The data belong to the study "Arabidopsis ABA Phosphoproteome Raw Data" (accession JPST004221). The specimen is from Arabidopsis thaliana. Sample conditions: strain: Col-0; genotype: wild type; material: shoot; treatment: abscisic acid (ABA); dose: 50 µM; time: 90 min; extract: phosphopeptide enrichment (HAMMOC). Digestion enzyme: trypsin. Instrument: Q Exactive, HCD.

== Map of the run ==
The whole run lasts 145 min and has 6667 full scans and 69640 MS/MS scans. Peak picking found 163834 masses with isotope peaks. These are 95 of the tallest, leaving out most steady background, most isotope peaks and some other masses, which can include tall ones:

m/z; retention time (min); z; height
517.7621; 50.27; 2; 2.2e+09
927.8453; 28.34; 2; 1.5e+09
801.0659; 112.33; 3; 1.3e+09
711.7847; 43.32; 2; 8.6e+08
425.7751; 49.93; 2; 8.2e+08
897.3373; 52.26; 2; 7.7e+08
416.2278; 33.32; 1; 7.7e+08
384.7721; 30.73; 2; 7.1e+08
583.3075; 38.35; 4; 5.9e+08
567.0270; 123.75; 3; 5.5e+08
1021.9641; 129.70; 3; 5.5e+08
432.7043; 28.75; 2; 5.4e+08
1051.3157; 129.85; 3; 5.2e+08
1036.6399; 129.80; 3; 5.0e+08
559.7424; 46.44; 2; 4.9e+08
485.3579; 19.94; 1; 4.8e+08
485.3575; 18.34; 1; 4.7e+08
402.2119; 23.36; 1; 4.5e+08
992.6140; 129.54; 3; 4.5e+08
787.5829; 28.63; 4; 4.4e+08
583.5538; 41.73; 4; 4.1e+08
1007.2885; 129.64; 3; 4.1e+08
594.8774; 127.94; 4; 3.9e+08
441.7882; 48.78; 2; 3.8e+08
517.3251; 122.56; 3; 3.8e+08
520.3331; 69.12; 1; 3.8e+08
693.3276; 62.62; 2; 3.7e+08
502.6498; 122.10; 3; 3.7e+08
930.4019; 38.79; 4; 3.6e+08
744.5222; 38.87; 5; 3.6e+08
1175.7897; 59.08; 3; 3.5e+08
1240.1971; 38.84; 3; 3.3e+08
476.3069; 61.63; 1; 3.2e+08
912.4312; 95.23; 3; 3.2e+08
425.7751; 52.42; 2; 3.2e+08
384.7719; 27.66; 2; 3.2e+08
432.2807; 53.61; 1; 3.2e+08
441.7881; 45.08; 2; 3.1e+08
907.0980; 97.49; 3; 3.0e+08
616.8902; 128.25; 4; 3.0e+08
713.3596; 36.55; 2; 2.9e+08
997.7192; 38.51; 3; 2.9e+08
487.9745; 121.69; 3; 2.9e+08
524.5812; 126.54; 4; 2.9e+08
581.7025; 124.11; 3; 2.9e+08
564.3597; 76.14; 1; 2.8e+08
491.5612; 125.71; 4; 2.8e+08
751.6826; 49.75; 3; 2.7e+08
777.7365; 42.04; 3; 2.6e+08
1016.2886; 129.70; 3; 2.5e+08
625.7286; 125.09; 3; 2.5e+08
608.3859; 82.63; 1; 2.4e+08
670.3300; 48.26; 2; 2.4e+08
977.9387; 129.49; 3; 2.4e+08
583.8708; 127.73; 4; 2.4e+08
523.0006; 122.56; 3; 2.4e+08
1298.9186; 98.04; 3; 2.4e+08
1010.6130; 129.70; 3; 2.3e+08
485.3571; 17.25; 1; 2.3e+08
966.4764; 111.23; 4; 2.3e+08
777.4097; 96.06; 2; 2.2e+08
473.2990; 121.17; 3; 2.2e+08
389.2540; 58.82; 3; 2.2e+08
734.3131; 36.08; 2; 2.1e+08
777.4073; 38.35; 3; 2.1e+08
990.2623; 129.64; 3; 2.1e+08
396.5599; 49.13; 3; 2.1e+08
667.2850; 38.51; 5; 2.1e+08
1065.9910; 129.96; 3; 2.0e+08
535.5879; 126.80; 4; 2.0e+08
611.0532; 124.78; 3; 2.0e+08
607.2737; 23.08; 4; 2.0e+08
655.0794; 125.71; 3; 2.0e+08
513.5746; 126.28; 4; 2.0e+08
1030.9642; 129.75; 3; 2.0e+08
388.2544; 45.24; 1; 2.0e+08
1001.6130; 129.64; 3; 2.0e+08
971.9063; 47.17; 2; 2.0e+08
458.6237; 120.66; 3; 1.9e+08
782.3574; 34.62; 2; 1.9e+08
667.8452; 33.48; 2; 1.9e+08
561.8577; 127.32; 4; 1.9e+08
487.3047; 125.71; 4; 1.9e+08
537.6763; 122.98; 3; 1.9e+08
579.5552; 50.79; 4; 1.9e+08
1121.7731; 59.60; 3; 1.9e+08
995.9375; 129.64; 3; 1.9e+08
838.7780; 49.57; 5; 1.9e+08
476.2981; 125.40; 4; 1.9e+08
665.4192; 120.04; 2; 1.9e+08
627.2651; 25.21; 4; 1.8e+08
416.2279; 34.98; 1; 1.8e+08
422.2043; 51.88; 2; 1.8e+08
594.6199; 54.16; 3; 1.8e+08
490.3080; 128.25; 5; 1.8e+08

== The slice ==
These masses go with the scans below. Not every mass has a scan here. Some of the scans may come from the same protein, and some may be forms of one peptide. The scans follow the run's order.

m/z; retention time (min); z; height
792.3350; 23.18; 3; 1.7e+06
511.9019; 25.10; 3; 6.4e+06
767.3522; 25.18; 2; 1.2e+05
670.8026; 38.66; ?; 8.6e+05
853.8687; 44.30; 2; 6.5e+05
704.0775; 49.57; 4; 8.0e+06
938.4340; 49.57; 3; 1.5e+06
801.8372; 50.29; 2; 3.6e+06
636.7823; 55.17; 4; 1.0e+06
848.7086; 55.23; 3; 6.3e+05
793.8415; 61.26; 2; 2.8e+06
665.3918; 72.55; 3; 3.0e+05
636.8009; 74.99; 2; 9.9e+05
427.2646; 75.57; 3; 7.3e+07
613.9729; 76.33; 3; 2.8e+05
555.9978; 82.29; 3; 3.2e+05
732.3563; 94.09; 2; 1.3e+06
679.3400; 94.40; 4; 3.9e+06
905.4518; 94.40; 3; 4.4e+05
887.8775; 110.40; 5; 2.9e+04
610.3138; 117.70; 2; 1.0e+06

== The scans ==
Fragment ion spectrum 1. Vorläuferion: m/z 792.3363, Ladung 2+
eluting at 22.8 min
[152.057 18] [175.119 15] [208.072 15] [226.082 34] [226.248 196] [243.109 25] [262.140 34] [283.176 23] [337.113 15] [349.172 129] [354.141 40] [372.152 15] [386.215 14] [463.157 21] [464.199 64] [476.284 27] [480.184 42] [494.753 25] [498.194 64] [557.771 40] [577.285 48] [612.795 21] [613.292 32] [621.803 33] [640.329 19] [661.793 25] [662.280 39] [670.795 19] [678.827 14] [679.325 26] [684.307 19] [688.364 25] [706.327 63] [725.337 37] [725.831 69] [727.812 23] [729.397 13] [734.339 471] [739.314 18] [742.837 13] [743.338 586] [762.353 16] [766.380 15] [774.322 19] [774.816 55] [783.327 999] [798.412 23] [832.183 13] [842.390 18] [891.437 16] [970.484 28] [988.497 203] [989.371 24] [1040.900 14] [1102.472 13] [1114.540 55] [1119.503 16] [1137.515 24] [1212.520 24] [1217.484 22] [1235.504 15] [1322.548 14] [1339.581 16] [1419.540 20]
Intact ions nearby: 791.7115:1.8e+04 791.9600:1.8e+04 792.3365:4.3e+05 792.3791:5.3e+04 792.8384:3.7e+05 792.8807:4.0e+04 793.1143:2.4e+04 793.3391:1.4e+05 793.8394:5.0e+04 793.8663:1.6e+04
Peak assignments: 226.082: b2-H2O, 243.109: int(NQ), 262.140: y2, 283.176: int(PGK), 349.172: y3, 354.141: b3-H2O, 372.152: b3, 464.199: y4, 494.753: y9++, 498.194: b5-H3PO4, 557.771: y11-H3PO4++, 577.285: y5, 621.803: y12-H3PO4++, 640.329: int(PGKELD), 661.793: y12-H2O++, 662.280: y12-NH3++, 670.795: y12++, 678.827: y13-H3PO4++, 706.327: y6, 727.812: y13++, 743.338: precursor-H3PO4++, 783.327: precursor-H2O++, 891.437: y8, 970.484: y9-H2O, 988.497: y9, 989.371: b9-H2O, 1102.472: b10-H2O, 1114.540: y11-H3PO4, 1137.515: b11-H3PO4, 1212.520: y11, 1217.484: b11-H2O, 1235.504: b11, 1339.581: b13-H3PO4, 1419.540: b13-H2O
Candidates:
1) ENQGS[Phospho]PGKELDSDK - 99%

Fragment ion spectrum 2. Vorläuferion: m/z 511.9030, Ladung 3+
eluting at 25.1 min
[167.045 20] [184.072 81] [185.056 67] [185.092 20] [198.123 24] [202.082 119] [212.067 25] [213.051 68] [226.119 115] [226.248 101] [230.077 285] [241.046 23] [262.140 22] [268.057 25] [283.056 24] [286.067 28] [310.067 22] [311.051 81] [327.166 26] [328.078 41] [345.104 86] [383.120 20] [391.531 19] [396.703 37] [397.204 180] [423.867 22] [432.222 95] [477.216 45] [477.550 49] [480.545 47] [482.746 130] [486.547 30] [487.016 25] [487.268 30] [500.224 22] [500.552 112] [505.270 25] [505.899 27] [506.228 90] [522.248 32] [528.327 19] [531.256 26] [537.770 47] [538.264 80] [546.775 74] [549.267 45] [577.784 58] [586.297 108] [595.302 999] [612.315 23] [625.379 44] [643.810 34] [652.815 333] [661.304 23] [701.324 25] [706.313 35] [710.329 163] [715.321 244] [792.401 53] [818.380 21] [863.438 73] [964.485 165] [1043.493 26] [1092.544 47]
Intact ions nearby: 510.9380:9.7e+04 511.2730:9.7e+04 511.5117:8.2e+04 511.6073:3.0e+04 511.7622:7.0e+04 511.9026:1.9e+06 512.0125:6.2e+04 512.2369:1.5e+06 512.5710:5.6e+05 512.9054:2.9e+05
Peak assignments: 198.123: int(PQ-CO), 202.082: a2, 212.067: b2-H2O, 213.051: b2-NH3, 226.119: int(PQ), 230.077: b2, 262.140: y2, 327.166: int(PQT), 328.078: b3-NH3, 345.104: b3, 396.703: y6++, 397.204: y10+++, 432.222: y7++, 482.746: y8++, 505.899: precursor-H2O+++, 506.228: precursor-NH3+++, 531.256: y4-H2O, 537.770: y9-H2O++, 538.264: y9-NH3++, 546.775: y9++, 549.267: y4, 586.297: y10-H2O++, 595.302: y10++, 643.810: y11-H2O++, 652.815: y11++, 701.324: y12-H2O++, 710.329: y12++, 792.401: y6, 863.438: y7, 964.485: y8, 1092.544: y9
Candidates:
1) NDDPQTASRPW[Trp->Kynurenin]DK - 90%

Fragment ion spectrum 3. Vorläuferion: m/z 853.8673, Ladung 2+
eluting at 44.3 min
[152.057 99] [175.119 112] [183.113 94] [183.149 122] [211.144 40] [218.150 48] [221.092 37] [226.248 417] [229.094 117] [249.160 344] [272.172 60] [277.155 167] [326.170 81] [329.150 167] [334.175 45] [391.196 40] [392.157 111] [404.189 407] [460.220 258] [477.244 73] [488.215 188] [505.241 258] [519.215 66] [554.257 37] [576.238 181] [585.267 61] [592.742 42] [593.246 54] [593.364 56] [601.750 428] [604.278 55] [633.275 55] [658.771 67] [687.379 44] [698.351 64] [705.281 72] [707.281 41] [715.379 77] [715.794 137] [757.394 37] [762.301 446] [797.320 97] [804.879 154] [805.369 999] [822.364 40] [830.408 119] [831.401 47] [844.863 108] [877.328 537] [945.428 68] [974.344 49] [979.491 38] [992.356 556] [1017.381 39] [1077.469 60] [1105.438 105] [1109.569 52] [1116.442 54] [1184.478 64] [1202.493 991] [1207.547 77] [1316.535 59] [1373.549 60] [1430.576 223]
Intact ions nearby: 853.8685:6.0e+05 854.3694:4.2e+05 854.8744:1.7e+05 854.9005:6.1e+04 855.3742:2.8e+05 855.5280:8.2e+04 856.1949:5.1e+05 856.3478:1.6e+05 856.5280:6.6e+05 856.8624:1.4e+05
Peak assignments: none made
Candidates: no reliable match

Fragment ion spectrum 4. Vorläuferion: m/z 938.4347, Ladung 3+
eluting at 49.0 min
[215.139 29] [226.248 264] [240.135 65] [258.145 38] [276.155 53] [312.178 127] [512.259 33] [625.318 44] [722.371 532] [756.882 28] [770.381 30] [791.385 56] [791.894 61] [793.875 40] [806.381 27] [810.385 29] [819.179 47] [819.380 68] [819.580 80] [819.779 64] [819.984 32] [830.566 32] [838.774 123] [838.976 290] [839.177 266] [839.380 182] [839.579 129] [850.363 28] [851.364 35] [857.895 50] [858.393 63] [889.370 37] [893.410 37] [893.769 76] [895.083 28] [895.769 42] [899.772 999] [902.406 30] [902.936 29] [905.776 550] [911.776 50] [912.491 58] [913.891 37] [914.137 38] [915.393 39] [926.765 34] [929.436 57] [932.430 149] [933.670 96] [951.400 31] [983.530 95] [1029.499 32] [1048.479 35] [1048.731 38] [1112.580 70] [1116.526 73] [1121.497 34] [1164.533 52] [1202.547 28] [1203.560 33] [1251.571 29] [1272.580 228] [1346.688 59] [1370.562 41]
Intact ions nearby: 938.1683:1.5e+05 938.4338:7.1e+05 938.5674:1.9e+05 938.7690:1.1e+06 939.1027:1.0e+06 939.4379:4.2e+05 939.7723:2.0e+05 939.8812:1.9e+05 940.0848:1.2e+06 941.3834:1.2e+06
Peak assignments: 312.178: y2, 512.259: y4, 625.318: y11++, 722.371: y13++, 756.882: y14-H3PO4++, 770.381: b6, 851.364: b15++, 905.776: precursor-H3PO4+++, 912.491: y8, 932.430: precursor-H2O+++, 951.400: b17++, 983.530: y9, 1029.499: b9, 1112.580: y10, 1116.526: b10, 1203.560: b11, 1251.571: b23++, 1272.580: b12-H3PO4, 1346.688: y12, 1370.562: b12
Candidates:
1) IRDQQEATSSSS[Phospho]PPHEASSLLAEHR - 99%

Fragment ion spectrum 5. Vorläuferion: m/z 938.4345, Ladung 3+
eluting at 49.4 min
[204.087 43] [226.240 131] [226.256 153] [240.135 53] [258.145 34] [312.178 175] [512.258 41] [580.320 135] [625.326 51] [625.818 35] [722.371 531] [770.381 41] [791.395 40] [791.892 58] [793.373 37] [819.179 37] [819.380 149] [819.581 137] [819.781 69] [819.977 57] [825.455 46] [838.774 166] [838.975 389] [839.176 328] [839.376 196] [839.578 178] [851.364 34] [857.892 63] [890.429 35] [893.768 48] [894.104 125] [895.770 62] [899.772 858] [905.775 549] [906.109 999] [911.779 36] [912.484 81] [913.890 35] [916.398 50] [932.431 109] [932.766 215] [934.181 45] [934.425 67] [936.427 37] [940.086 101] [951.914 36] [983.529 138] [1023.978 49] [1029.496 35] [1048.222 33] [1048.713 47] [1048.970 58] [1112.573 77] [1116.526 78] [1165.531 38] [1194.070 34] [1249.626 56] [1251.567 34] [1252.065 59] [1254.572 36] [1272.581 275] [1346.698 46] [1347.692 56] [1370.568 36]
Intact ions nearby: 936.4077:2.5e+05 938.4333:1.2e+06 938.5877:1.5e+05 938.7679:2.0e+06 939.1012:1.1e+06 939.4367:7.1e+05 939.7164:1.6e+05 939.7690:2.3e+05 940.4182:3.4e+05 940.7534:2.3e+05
The same precursor as scan 4 and at about the same time. Shared peaks include that scan's y2, y4, y8, y9, y10, y11++, y12 and y13++.
Peak assignments: 312.178: y2, 512.258: y4, 625.326: y11++, 722.371: y13++, 770.381: b6, 825.455: y7, 851.364: b15++, 905.775: precursor-H3PO4+++, 906.109: precursor-H3PO4+++ M+1, 912.484: y8, 932.431: precursor-H2O+++, 932.766: precursor-NH3+++, 936.427: y17++, 983.529: y9, 1029.496: b9, 1112.573: y10, 1116.526: b10, 1249.626: y11, 1251.567: b23++, 1252.065: b23++ M+1, 1272.581: b12-H3PO4, 1346.698: y12, 1347.692: y12 M+1, 1370.568: b12
Candidates:
1) IRDQQEATSSSS[Phospho]PPHEASSLLAEHR - 75%
2) IRDQQEATSSS[Phospho]SPPHEASSLLAEHR - 15%
The fragments leave the site open.

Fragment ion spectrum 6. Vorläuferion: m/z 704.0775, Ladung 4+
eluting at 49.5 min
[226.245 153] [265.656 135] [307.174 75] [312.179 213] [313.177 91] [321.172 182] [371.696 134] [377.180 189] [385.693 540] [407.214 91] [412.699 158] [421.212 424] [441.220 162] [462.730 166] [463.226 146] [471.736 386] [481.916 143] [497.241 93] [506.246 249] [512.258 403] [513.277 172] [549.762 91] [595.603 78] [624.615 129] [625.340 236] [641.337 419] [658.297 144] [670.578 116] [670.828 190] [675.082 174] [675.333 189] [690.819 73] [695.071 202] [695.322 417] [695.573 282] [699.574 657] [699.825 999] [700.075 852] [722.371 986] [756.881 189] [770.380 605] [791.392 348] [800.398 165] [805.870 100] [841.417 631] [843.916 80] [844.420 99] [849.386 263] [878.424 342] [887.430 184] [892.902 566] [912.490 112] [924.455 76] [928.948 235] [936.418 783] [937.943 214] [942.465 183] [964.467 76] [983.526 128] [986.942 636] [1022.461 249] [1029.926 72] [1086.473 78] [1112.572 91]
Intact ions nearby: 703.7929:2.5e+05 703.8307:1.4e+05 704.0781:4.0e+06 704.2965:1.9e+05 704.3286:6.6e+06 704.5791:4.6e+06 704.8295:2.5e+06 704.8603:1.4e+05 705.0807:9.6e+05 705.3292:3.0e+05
Same neutral mass as scan 4, in a different charge state and at about the same time. Recurring here: that scan's b6, y2, y4, y8, y9, y10 and y13++.
Peak assignments: 312.179: y2, 313.177: y5++, 321.172: b5++, 377.180: b6-NH3++, 385.693: b6++, 412.699: b7-NH3++, 421.212: b7++, 441.220: y3, 462.730: b8-H2O++, 463.226: b8-NH3++, 471.736: b8++, 481.916: y13+++, 506.246: b9-H2O++, 512.258: y4, 513.277: b4, 549.762: b10-H2O++, 595.603: y16+++, 624.615: y17+++, 625.340: y5, 641.337: b5, 658.297: y18+++, 699.574: precursor-H2O++++, 699.825: precursor-NH3++++, 700.075: precursor-NH3++++ M+1, 722.371: y13++, 756.881: y14-H3PO4++, 770.380: b6, 800.398: y15-H3PO4++, 805.870: y14++, 841.417: b7, 843.916: y16-H3PO4++, 844.420: y16-H3PO4++ M+1, 849.386: y15++, 887.430: y17-H3PO4++, 892.902: y16++, 912.490: y8, 924.455: b8-H2O, 936.418: y17++, 942.465: b8, 983.526: y9, 986.942: y18++, 1022.461: y19++, 1029.926: b19-NH3++, 1086.473: b20-NH3++, 1112.572: y10
Candidates:
1) IRDQQEATSSSS[Phospho]PPHEASSLLAEHR - 98%

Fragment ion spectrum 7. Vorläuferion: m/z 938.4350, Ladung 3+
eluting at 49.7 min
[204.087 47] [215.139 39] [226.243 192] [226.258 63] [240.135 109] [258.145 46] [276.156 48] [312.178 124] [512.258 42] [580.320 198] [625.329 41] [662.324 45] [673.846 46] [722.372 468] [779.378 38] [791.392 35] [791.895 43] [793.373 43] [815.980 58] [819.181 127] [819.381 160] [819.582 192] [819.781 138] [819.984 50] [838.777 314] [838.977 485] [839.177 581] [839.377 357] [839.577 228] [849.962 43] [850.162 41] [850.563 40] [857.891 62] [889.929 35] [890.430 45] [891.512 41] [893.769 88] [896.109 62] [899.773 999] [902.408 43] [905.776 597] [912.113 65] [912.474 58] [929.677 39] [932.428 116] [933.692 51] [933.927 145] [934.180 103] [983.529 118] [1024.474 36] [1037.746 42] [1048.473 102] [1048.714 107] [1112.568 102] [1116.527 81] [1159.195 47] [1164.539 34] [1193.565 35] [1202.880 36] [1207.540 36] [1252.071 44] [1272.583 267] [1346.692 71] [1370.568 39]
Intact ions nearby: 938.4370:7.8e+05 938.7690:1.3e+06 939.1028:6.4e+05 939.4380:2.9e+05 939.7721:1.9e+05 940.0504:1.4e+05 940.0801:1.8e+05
The same precursor as scan 4. Shared peaks include scan 4's b12, y2, y4, y9, y10, y11++, y12 and y13++.
Peak assignments: 312.178: y2, 512.258: y4, 625.329: y11++, 673.846: y12++, 722.372: y13++, 902.408: b17-H3PO4++, 905.776: precursor-H3PO4+++, 932.428: precursor-H2O+++, 983.529: y9, 1112.568: y10, 1116.527: b10, 1272.583: b12-H3PO4, 1346.692: y12, 1370.568: b12
Candidates:
1) IRDQQEATSSSS[Phospho]PPHEASSLLAEHR - 60%
2) IRDQQEATSSS[Phospho]SPPHEASSLLAEHR - 20%
3) something unlisted - 20%
The fragments leave the site open.

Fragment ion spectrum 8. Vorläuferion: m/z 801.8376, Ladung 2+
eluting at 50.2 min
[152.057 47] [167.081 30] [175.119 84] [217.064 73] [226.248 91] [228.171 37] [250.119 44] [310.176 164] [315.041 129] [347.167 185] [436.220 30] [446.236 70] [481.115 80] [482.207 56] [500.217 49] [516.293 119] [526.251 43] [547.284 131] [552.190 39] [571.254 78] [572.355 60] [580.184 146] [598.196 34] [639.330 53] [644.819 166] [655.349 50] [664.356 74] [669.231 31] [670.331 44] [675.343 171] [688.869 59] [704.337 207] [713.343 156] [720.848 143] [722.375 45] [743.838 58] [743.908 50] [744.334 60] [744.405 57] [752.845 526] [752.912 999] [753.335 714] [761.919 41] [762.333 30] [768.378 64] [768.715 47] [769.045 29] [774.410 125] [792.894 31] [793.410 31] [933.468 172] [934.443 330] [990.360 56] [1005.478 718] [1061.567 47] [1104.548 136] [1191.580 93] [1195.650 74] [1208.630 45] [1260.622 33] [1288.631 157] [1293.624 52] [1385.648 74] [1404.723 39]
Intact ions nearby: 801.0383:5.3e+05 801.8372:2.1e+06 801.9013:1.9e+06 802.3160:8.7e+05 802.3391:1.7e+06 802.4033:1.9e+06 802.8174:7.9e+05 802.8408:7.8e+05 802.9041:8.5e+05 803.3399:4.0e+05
Peak assignments: 175.119: y1, 217.064: b2-H3PO4, 315.041: b2, 347.167: y3, 446.236: y4, 481.115: b4-H2O, 500.217: b5-H3PO4, 547.284: y5, 571.254: b6-H3PO4, 580.184: b5-H2O, 598.196: b5, 644.819: y12++, 669.231: b6, 675.343: y6, 752.845: precursor-H3PO4++, 774.410: y7, 934.443: y8, 1005.478: y9, 1104.548: y10, 1191.580: y11, 1288.631: y12
Candidates:
1) M[Oxidation]S[Phospho]PSVAC[Carbamidomethyl]VQTVGDR - 99%

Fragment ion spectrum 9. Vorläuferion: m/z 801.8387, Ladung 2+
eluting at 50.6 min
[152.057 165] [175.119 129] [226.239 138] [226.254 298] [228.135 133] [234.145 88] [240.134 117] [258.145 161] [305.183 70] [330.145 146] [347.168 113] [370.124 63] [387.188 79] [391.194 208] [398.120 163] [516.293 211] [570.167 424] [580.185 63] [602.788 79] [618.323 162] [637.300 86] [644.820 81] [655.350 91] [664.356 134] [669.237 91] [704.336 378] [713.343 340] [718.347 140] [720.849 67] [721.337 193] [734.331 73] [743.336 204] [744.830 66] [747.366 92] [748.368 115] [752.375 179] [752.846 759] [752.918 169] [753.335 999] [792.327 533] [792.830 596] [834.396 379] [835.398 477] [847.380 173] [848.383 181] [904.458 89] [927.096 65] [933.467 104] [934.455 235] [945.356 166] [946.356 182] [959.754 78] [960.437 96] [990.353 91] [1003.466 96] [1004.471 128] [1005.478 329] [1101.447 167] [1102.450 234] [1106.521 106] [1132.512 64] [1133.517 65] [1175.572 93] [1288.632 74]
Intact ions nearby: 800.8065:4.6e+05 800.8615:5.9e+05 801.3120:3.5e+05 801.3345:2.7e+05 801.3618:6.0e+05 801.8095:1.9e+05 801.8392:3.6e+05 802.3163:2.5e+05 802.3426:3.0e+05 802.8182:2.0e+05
The same precursor as scan 8 and at about the same time. Recurring here: scan 8's b6, y1, y3, y9, y12 and y12++.
Peak assignments: 175.119: y1, 240.134: int(SVA-H2O), 258.145: int(SVA), 330.145: y3-NH3, 347.168: y3, 580.185: b5-H2O, 644.820: y12++, 669.237: b6, 752.846: precursor-H3PO4++, 792.830: precursor-H2O++, 1005.478: y9, 1288.632: y12
Candidates:
1) M[Oxidation]S[Phospho]PSVAC[Carbamidomethyl]VQTVGDR - 90%

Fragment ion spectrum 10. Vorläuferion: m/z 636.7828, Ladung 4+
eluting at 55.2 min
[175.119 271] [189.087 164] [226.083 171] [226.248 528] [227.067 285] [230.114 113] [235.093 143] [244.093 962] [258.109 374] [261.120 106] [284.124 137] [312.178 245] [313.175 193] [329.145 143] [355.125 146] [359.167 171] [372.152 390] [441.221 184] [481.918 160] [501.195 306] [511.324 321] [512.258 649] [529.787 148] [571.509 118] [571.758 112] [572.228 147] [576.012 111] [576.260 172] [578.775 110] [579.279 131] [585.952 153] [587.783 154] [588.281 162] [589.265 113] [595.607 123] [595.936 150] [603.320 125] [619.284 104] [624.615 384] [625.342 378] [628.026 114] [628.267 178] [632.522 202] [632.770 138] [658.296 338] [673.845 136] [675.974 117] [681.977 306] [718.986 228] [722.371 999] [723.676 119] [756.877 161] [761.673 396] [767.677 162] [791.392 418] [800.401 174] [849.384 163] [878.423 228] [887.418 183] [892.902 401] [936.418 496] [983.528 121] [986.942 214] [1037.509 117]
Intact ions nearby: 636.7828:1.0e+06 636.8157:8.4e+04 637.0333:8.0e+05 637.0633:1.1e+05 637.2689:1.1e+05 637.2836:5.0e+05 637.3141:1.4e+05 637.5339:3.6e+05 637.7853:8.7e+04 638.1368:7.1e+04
Compared with scan 6, the neutral mass is about 269.18 Da lighter. The peaks in common include that scan's y13+++, y15++, y16++, y16+++, y17++, y17+++, y18++ and y18+++. Shifted by that mass: that scan's b4 to 244.093 (b2 here), b5 to 372.152 (b3 here), b6 to 501.195 (b4 here), b7 to 572.228 (b5 here).
Peak assignments: 175.119: y1, 189.087: int(TS), 226.083: b2-H2O, 227.067: b2-NH3, 230.114: int(QE-CO), 244.093: b2, 258.109: int(QE), 312.178: y2, 313.175: y5++, 329.145: int(QEA), 355.125: b3-NH3, 372.152: b3, 441.221: y3, 481.918: y13+++, 501.195: b4, 512.258: y4, 572.228: b5, 576.012: y21++++, 576.260: y21++++ M+1, 595.607: y16+++, 595.936: y16+++ M+1, 619.284: int(PPHEAS), 624.615: y17+++, 625.342: y5, 632.522: precursor-NH3++++, 632.770: precursor-NH3++++ M+1, 658.296: y18+++, 673.845: y12++, 681.977: y19+++, 722.371: y13++, 756.877: y14-H3PO4++, 767.677: y21+++, 800.401: y15-H3PO4++, 849.384: y15++, 892.902: y16++, 936.418: y17++, 983.528: y9, 986.942: y18++
Candidates:
1) DQQEATSSSS[Phospho]PPHEASSLLAEHR - 95%

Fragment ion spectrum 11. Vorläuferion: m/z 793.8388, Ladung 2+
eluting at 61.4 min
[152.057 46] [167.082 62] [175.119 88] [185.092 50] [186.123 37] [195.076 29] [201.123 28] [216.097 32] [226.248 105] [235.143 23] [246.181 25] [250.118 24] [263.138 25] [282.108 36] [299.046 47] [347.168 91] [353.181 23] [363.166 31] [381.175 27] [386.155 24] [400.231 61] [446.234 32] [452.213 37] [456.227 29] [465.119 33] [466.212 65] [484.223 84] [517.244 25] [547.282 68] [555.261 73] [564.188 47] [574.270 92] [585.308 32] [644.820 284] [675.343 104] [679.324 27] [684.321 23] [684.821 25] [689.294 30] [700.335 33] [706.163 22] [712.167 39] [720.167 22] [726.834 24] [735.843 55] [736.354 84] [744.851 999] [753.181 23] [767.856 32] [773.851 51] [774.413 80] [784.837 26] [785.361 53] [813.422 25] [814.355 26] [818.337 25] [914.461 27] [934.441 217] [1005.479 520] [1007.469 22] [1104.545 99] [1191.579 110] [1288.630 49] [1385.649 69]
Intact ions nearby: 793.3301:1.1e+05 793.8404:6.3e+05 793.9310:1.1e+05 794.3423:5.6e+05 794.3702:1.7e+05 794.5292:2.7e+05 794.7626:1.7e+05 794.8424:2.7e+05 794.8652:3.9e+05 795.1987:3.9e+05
Relative to scan 8, this peptide measures about 16.00 Da lighter. The peaks in common include scan 8's y6, y7, y8, y9, y10, y11, y12 and y12++. Moved by the same mass: that scan's b2 to 299.046.
Peak assignments: 167.082: int(PS-H2O), 175.119: y1, 185.092: int(PS), 201.123: int(TV), 299.046: b2, 347.168: y3, 446.234: y4, 465.119: b4-H2O, 484.223: b5-H3PO4, 547.282: y5, 555.261: b6-H3PO4, 564.188: b5-H2O, 644.820: y12++, 675.343: y6, 679.324: y13-H3PO4++, 744.851: precursor-H3PO4++, 774.413: y7, 784.837: precursor-H2O++, 814.355: b8-H3PO4, 934.441: y8, 1005.479: y9, 1104.545: y10, 1191.579: y11, 1288.630: y12
Candidates:
1) MS[Phospho]PSVAC[Carbamidomethyl]VQTVGDR - 99%

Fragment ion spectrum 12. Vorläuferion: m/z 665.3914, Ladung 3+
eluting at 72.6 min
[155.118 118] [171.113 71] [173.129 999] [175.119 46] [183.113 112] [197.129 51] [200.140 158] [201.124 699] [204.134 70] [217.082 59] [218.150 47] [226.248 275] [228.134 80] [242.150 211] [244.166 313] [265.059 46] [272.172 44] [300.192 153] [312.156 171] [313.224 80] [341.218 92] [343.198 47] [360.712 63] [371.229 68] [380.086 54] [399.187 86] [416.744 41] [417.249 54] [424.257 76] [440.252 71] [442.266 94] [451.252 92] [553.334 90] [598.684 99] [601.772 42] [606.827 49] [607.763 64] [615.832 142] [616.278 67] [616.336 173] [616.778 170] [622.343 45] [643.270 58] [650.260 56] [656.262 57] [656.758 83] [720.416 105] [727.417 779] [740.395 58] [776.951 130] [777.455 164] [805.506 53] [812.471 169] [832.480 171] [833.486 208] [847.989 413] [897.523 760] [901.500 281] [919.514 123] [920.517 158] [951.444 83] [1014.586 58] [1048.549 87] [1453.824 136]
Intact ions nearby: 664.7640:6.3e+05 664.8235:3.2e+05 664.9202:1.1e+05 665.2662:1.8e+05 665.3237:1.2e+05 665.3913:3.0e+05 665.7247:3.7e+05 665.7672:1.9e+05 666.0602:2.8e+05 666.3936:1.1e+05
Peak assignments: 171.113: int(VA), 173.129: a2, 183.113: b2-H2O, 197.129: int(VP), 200.140: y2-H2O, 201.124: b2, 217.082: int(ES), 218.150: y2, 242.150: int(VAA), 300.192: b3, 312.156: int(PVD), 341.218: int(VVAA), 343.198: int(VDK), 371.229: b4, 424.257: b5-H2O, 440.252: int(PVDK), 442.266: b5, 451.252: y8++, 553.334: int(PVDKL), 598.684: y17+++, 727.417: y13++, 776.951: y14++, 777.455: y14++ M+1, 812.471: y15++, 847.989: y16++, 897.523: y17++, 901.500: y8, 1014.586: y9, 1453.824: y13
Candidates:
1) TVVAAVPVDKLPLESKEAK - 90%

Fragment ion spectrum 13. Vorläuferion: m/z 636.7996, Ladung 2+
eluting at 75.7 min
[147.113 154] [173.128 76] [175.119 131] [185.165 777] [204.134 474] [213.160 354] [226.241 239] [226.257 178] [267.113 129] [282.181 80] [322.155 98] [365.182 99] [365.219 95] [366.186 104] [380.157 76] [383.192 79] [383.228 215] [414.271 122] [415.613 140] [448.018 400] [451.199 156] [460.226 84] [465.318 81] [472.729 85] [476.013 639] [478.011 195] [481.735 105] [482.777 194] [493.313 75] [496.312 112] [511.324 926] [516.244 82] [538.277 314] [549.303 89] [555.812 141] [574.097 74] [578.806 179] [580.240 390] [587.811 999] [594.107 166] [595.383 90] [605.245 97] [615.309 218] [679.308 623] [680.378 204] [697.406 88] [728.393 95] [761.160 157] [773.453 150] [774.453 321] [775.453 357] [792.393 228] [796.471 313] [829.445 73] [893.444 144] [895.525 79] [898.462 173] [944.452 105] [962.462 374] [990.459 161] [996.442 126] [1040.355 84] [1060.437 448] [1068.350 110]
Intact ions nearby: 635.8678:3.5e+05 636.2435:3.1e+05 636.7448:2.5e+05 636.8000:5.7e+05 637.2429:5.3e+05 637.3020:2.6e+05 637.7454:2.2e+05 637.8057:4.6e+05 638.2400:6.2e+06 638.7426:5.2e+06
Peak assignments: 175.119: y1, 185.165: a2, 213.160: b2, 282.181: b3-H3PO4, 322.155: y2, 380.157: b3, 383.228: b4-H3PO4, 451.199: y3, 481.735: y8-H3PO4++, 496.312: b5-H3PO4, 516.244: y4-CH4SO, 538.277: y9-H3PO4++, 580.240: y4, 587.811: precursor-H3PO4++, 595.383: b6-H3PO4, 615.309: y5-CH4SO, 679.308: y5, 728.393: y6-CH4SO, 792.393: y6, 829.445: y7-CH4SO, 893.444: y7, 962.462: y8-H3PO4, 996.442: y8-CH4SO, 1060.437: y8
Candidates:
1) VIS[Phospho]TLVEEM[Oxidation]R - 99%

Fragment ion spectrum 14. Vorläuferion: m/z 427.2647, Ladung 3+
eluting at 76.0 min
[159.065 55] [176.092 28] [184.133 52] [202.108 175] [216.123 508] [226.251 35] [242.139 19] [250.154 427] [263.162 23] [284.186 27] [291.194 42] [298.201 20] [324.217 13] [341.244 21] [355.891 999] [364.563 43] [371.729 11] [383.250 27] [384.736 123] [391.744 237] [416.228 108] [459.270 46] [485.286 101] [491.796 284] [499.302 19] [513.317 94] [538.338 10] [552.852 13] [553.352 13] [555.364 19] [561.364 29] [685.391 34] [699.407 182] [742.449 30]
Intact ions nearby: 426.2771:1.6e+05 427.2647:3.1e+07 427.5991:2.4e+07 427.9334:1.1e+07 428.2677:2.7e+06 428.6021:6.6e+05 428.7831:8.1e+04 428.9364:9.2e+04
Peak assignments: none made
Candidates: none found

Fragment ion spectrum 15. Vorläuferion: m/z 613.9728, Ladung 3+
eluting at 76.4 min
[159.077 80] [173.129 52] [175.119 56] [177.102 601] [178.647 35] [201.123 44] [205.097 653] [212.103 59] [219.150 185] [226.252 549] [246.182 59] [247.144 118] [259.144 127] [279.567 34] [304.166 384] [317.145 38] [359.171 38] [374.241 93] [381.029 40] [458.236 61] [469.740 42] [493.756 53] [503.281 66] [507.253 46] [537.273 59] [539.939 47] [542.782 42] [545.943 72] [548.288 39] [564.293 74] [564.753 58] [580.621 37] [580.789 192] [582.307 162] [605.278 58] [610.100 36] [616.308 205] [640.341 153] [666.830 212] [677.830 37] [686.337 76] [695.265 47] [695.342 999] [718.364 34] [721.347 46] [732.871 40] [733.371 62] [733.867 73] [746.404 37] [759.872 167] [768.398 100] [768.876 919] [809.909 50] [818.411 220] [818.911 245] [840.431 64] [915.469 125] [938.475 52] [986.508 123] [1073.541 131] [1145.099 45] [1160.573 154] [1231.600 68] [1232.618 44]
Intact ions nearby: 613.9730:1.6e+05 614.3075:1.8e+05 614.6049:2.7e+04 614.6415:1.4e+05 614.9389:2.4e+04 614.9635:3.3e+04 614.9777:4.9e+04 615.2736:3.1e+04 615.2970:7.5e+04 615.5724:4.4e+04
Peak assignments: 159.077: int(GT), 177.102: a2, 205.097: b2, 219.150: int(FV-CO), 246.182: y2, 247.144: int(FV), 304.166: b3, 317.145: int(GTAS), 374.241: y4, 458.236: y8++, 493.756: y9++, 503.281: y5, 537.273: y10++, 545.943: y16+++, 580.789: y11++, 616.308: y12++, 640.341: y6, 666.830: y13++, 686.337: y14-H2O++, 695.342: y14++, 759.872: y15-H2O++, 768.398: y7, 768.876: y15++, 818.411: y16++, 818.911: y16++ M+1, 915.469: y8, 986.508: y9, 1073.541: y10, 1160.573: y11, 1231.600: y12
Candidates:
1) GFVFGTASSAFQHEGAVK - 99%

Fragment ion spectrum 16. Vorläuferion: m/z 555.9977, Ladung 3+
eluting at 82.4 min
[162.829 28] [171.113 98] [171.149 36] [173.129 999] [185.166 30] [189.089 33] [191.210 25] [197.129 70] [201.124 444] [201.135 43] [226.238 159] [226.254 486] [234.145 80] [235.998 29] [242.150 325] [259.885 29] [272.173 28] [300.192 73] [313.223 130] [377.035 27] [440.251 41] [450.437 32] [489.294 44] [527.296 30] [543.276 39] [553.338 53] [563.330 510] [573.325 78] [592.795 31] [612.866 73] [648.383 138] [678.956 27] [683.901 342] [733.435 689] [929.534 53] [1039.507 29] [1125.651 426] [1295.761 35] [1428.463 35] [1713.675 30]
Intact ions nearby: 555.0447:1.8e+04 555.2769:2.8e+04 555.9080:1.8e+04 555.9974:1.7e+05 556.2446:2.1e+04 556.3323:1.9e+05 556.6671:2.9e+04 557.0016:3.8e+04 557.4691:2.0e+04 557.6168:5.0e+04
Relative to scan 12, the neutral mass is about 328.18 Da lighter. Recurring here: that scan's b2 and b3. Shifted by that mass, divided by the ion's charge: that scan's y8 to 573.325 (y5 here), y13 to 1125.651 (y10 here), y13++ to 563.330 (y10++ here), y14++ to 612.866 (y11++ here), y15++ to 648.383 (y12++ here).
Peak assignments: 171.113: int(VA), 173.129: a2, 197.129: int(VP), 201.124: b2, 234.145: y2, 242.150: int(VAA), 300.192: b3, 440.251: int(PVDK), 489.294: y14+++, 553.338: int(PVDKL), 563.330: y10++, 573.325: y5, 612.866: y11++, 648.383: y12++, 683.901: y13++, 733.435: y14++, 929.534: y8, 1125.651: y10, 1295.761: y12
Candidates:
1) TVVAAVPVDKLPLESK - 99%

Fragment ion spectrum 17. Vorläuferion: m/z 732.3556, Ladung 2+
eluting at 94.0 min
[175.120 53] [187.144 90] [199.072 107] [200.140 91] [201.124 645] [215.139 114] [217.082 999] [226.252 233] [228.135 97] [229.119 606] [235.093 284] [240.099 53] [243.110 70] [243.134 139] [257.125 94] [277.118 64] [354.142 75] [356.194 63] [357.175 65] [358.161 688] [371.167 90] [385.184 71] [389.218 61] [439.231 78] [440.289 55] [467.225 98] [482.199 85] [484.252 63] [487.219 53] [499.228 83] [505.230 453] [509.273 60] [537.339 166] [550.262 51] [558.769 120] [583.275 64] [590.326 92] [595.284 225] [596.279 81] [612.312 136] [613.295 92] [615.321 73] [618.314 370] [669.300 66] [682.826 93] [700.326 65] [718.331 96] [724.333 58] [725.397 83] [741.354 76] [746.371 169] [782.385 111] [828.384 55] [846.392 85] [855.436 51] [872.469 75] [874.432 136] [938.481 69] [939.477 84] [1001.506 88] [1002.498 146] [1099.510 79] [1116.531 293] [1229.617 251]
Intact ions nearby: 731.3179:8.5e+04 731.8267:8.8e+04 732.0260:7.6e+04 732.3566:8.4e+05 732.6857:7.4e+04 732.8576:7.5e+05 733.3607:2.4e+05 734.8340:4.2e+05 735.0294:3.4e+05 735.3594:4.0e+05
Peak assignments: 200.140: int(NI-CO), 201.124: a2, 215.139: int(LE-CO), 217.082: y2-H2O, 228.135: int(NI), 229.119: b2, 235.093: y2, 243.110: int(QN), 243.134: int(LE), 257.125: int(QQ), 277.118: int(EF), 356.194: int(QNI), 357.175: int(NIE), 358.161: b3, 371.167: int(QQN), 385.184: int(QQQ), 389.218: int(FLQ), 484.252: int(QQNI), 487.219: b4-H2O, 499.228: int(QQQN), 505.230: b4, 618.314: b5, 700.326: y6-H2O, 718.331: y6, 746.371: b6, 828.384: y7-H2O, 846.392: y7, 874.432: b7, 1002.498: b8, 1099.510: b9-NH3, 1116.531: b9, 1229.617: b10
Candidates:
1) DLEFLQQQNIES - 99%

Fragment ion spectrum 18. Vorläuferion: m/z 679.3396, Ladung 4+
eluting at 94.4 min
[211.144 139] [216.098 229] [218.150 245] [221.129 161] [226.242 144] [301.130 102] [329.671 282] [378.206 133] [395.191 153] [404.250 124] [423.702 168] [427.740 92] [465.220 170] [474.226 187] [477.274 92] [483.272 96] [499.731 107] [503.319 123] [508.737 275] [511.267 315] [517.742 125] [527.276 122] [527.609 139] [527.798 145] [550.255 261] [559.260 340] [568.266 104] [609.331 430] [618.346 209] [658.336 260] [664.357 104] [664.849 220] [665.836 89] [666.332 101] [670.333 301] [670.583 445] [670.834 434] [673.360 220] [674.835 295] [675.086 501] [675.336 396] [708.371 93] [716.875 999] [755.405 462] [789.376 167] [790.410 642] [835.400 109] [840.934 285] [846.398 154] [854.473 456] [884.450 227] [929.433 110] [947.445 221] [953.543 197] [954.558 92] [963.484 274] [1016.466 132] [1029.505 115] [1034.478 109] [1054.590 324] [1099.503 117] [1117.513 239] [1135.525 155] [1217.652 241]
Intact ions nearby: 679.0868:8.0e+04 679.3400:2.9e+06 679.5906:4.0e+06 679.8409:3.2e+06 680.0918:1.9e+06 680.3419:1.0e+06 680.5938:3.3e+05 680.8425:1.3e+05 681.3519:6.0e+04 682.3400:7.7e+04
Peak assignments: 211.144: b2, 216.098: int(SQ), 218.150: y2, 301.130: int(YH), 329.671: b5++, 378.206: y7++, 395.191: b6++, 404.250: y4, 423.702: b7++, 427.740: y8++, 465.220: b8-H2O++, 474.226: b8++, 477.274: y9++, 483.272: a4, 503.319: y5, 508.737: b9-H2O++, 511.267: b4, 517.742: b9++, 527.276: y14+++, 527.609: y14+++ M+1, 527.798: y10++, 559.260: b10-H2O++, 568.266: b10++, 609.331: y11++, 618.346: y6, 658.336: b5, 664.357: y12-H2O++, 664.849: y12-NH3++, 673.360: y12++, 674.835: precursor-H2O++++, 675.086: precursor-NH3++++, 675.336: precursor-NH3++++ M+1, 716.875: y13++, 755.405: y7, 789.376: b6, 790.410: y14++, 835.400: y22+++, 840.934: y15++, 846.398: b7, 854.473: y8, 884.450: y16++, 929.433: b8-H2O, 947.445: b8, 953.543: y9, 963.484: y18++, 1016.466: b9-H2O, 1034.478: b9, 1054.590: y10, 1117.513: b10-H2O, 1135.525: b10, 1217.652: y11
Candidates:
1) PIYHFMGTSTFSQYTVVHDVSVAK - 90%

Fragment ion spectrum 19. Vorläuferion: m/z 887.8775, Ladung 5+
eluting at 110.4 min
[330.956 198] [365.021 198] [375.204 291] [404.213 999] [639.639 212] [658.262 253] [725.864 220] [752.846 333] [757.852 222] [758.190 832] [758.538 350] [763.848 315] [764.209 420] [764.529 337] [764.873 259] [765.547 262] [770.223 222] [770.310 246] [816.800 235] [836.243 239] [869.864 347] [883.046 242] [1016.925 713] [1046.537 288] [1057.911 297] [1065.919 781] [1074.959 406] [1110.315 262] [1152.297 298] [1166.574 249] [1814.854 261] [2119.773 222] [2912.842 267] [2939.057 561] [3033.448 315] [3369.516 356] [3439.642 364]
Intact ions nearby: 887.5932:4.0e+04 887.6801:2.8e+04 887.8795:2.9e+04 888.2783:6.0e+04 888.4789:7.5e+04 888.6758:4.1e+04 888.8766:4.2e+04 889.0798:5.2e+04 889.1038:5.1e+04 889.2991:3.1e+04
Peak assignments: none made
Candidates: unassigned

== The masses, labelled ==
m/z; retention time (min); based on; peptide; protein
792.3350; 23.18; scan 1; ENQGS[Phospho]PGKELDSDK; HULK3
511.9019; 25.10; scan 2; NDDPQTASRPW[Trp->Kynurenin]DK; KAS1
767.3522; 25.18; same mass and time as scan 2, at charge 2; NDDPQTASRPW[Trp->Kynurenin]DK; KAS1
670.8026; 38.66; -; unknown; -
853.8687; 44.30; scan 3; unknown; -
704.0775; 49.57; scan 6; IRDQQEATSSSS[Phospho]PPHEASSLLAEHR; DELTA-ADR
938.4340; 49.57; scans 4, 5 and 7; IRDQQEATSSSS[Phospho]PPHEASSLLAEHR; DELTA-ADR
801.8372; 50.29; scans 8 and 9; M[Oxidation]S[Phospho]PSVAC[Carbamidomethyl]VQTVGDR; HULK3
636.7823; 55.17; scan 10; DQQEATSSSS[Phospho]PPHEASSLLAEHR; DELTA-ADR
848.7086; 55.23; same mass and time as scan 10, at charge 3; DQQEATSSSS[Phospho]PPHEASSLLAEHR; DELTA-ADR
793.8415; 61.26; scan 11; MS[Phospho]PSVAC[Carbamidomethyl]VQTVGDR; HULK3
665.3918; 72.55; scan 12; TVVAAVPVDKLPLESKEAK; PSRP5
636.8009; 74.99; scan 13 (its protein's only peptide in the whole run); VIS[Phospho]TLVEEM[Oxidation]R; NADKC (rests on one peptide)
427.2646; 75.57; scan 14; unknown; -
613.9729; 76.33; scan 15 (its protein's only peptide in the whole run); GFVFGTASSAFQHEGAVK; BGLU40 (rests on one peptide)
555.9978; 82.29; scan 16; TVVAAVPVDKLPLESK; PSRP5
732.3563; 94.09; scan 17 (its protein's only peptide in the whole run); DLEFLQQQNIES; PSA3 (rests on one peptide)
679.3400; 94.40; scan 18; PIYHFMGTSTFSQYTVVHDVSVAK; ADH2
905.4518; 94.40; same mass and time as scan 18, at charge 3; PIYHFMGTSTFSQYTVVHDVSVAK; ADH2
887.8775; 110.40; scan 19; unknown; -
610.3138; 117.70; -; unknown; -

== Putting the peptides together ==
- Scans 1, 8, 9 and 11: 2 peptides of Protein HUA2-LIKE 3 (HULK3, F4IZM8). These scans cover residues 500-513 and 691-704 of its 1347 residues.
- Scans 4, 5, 6 and 10: 2 peptides of AP-3 complex subunit delta (DELTA-ADR, Q9C744). These scans cover residues 680-704 of its 869 residues. Scan 7 may belong here too.
- Scans 12 and 16: 2 peptides of Large ribosomal subunit protein cL37 (PSRP5, Q9LER7). These scans cover residues 83-101 of its 148 residues.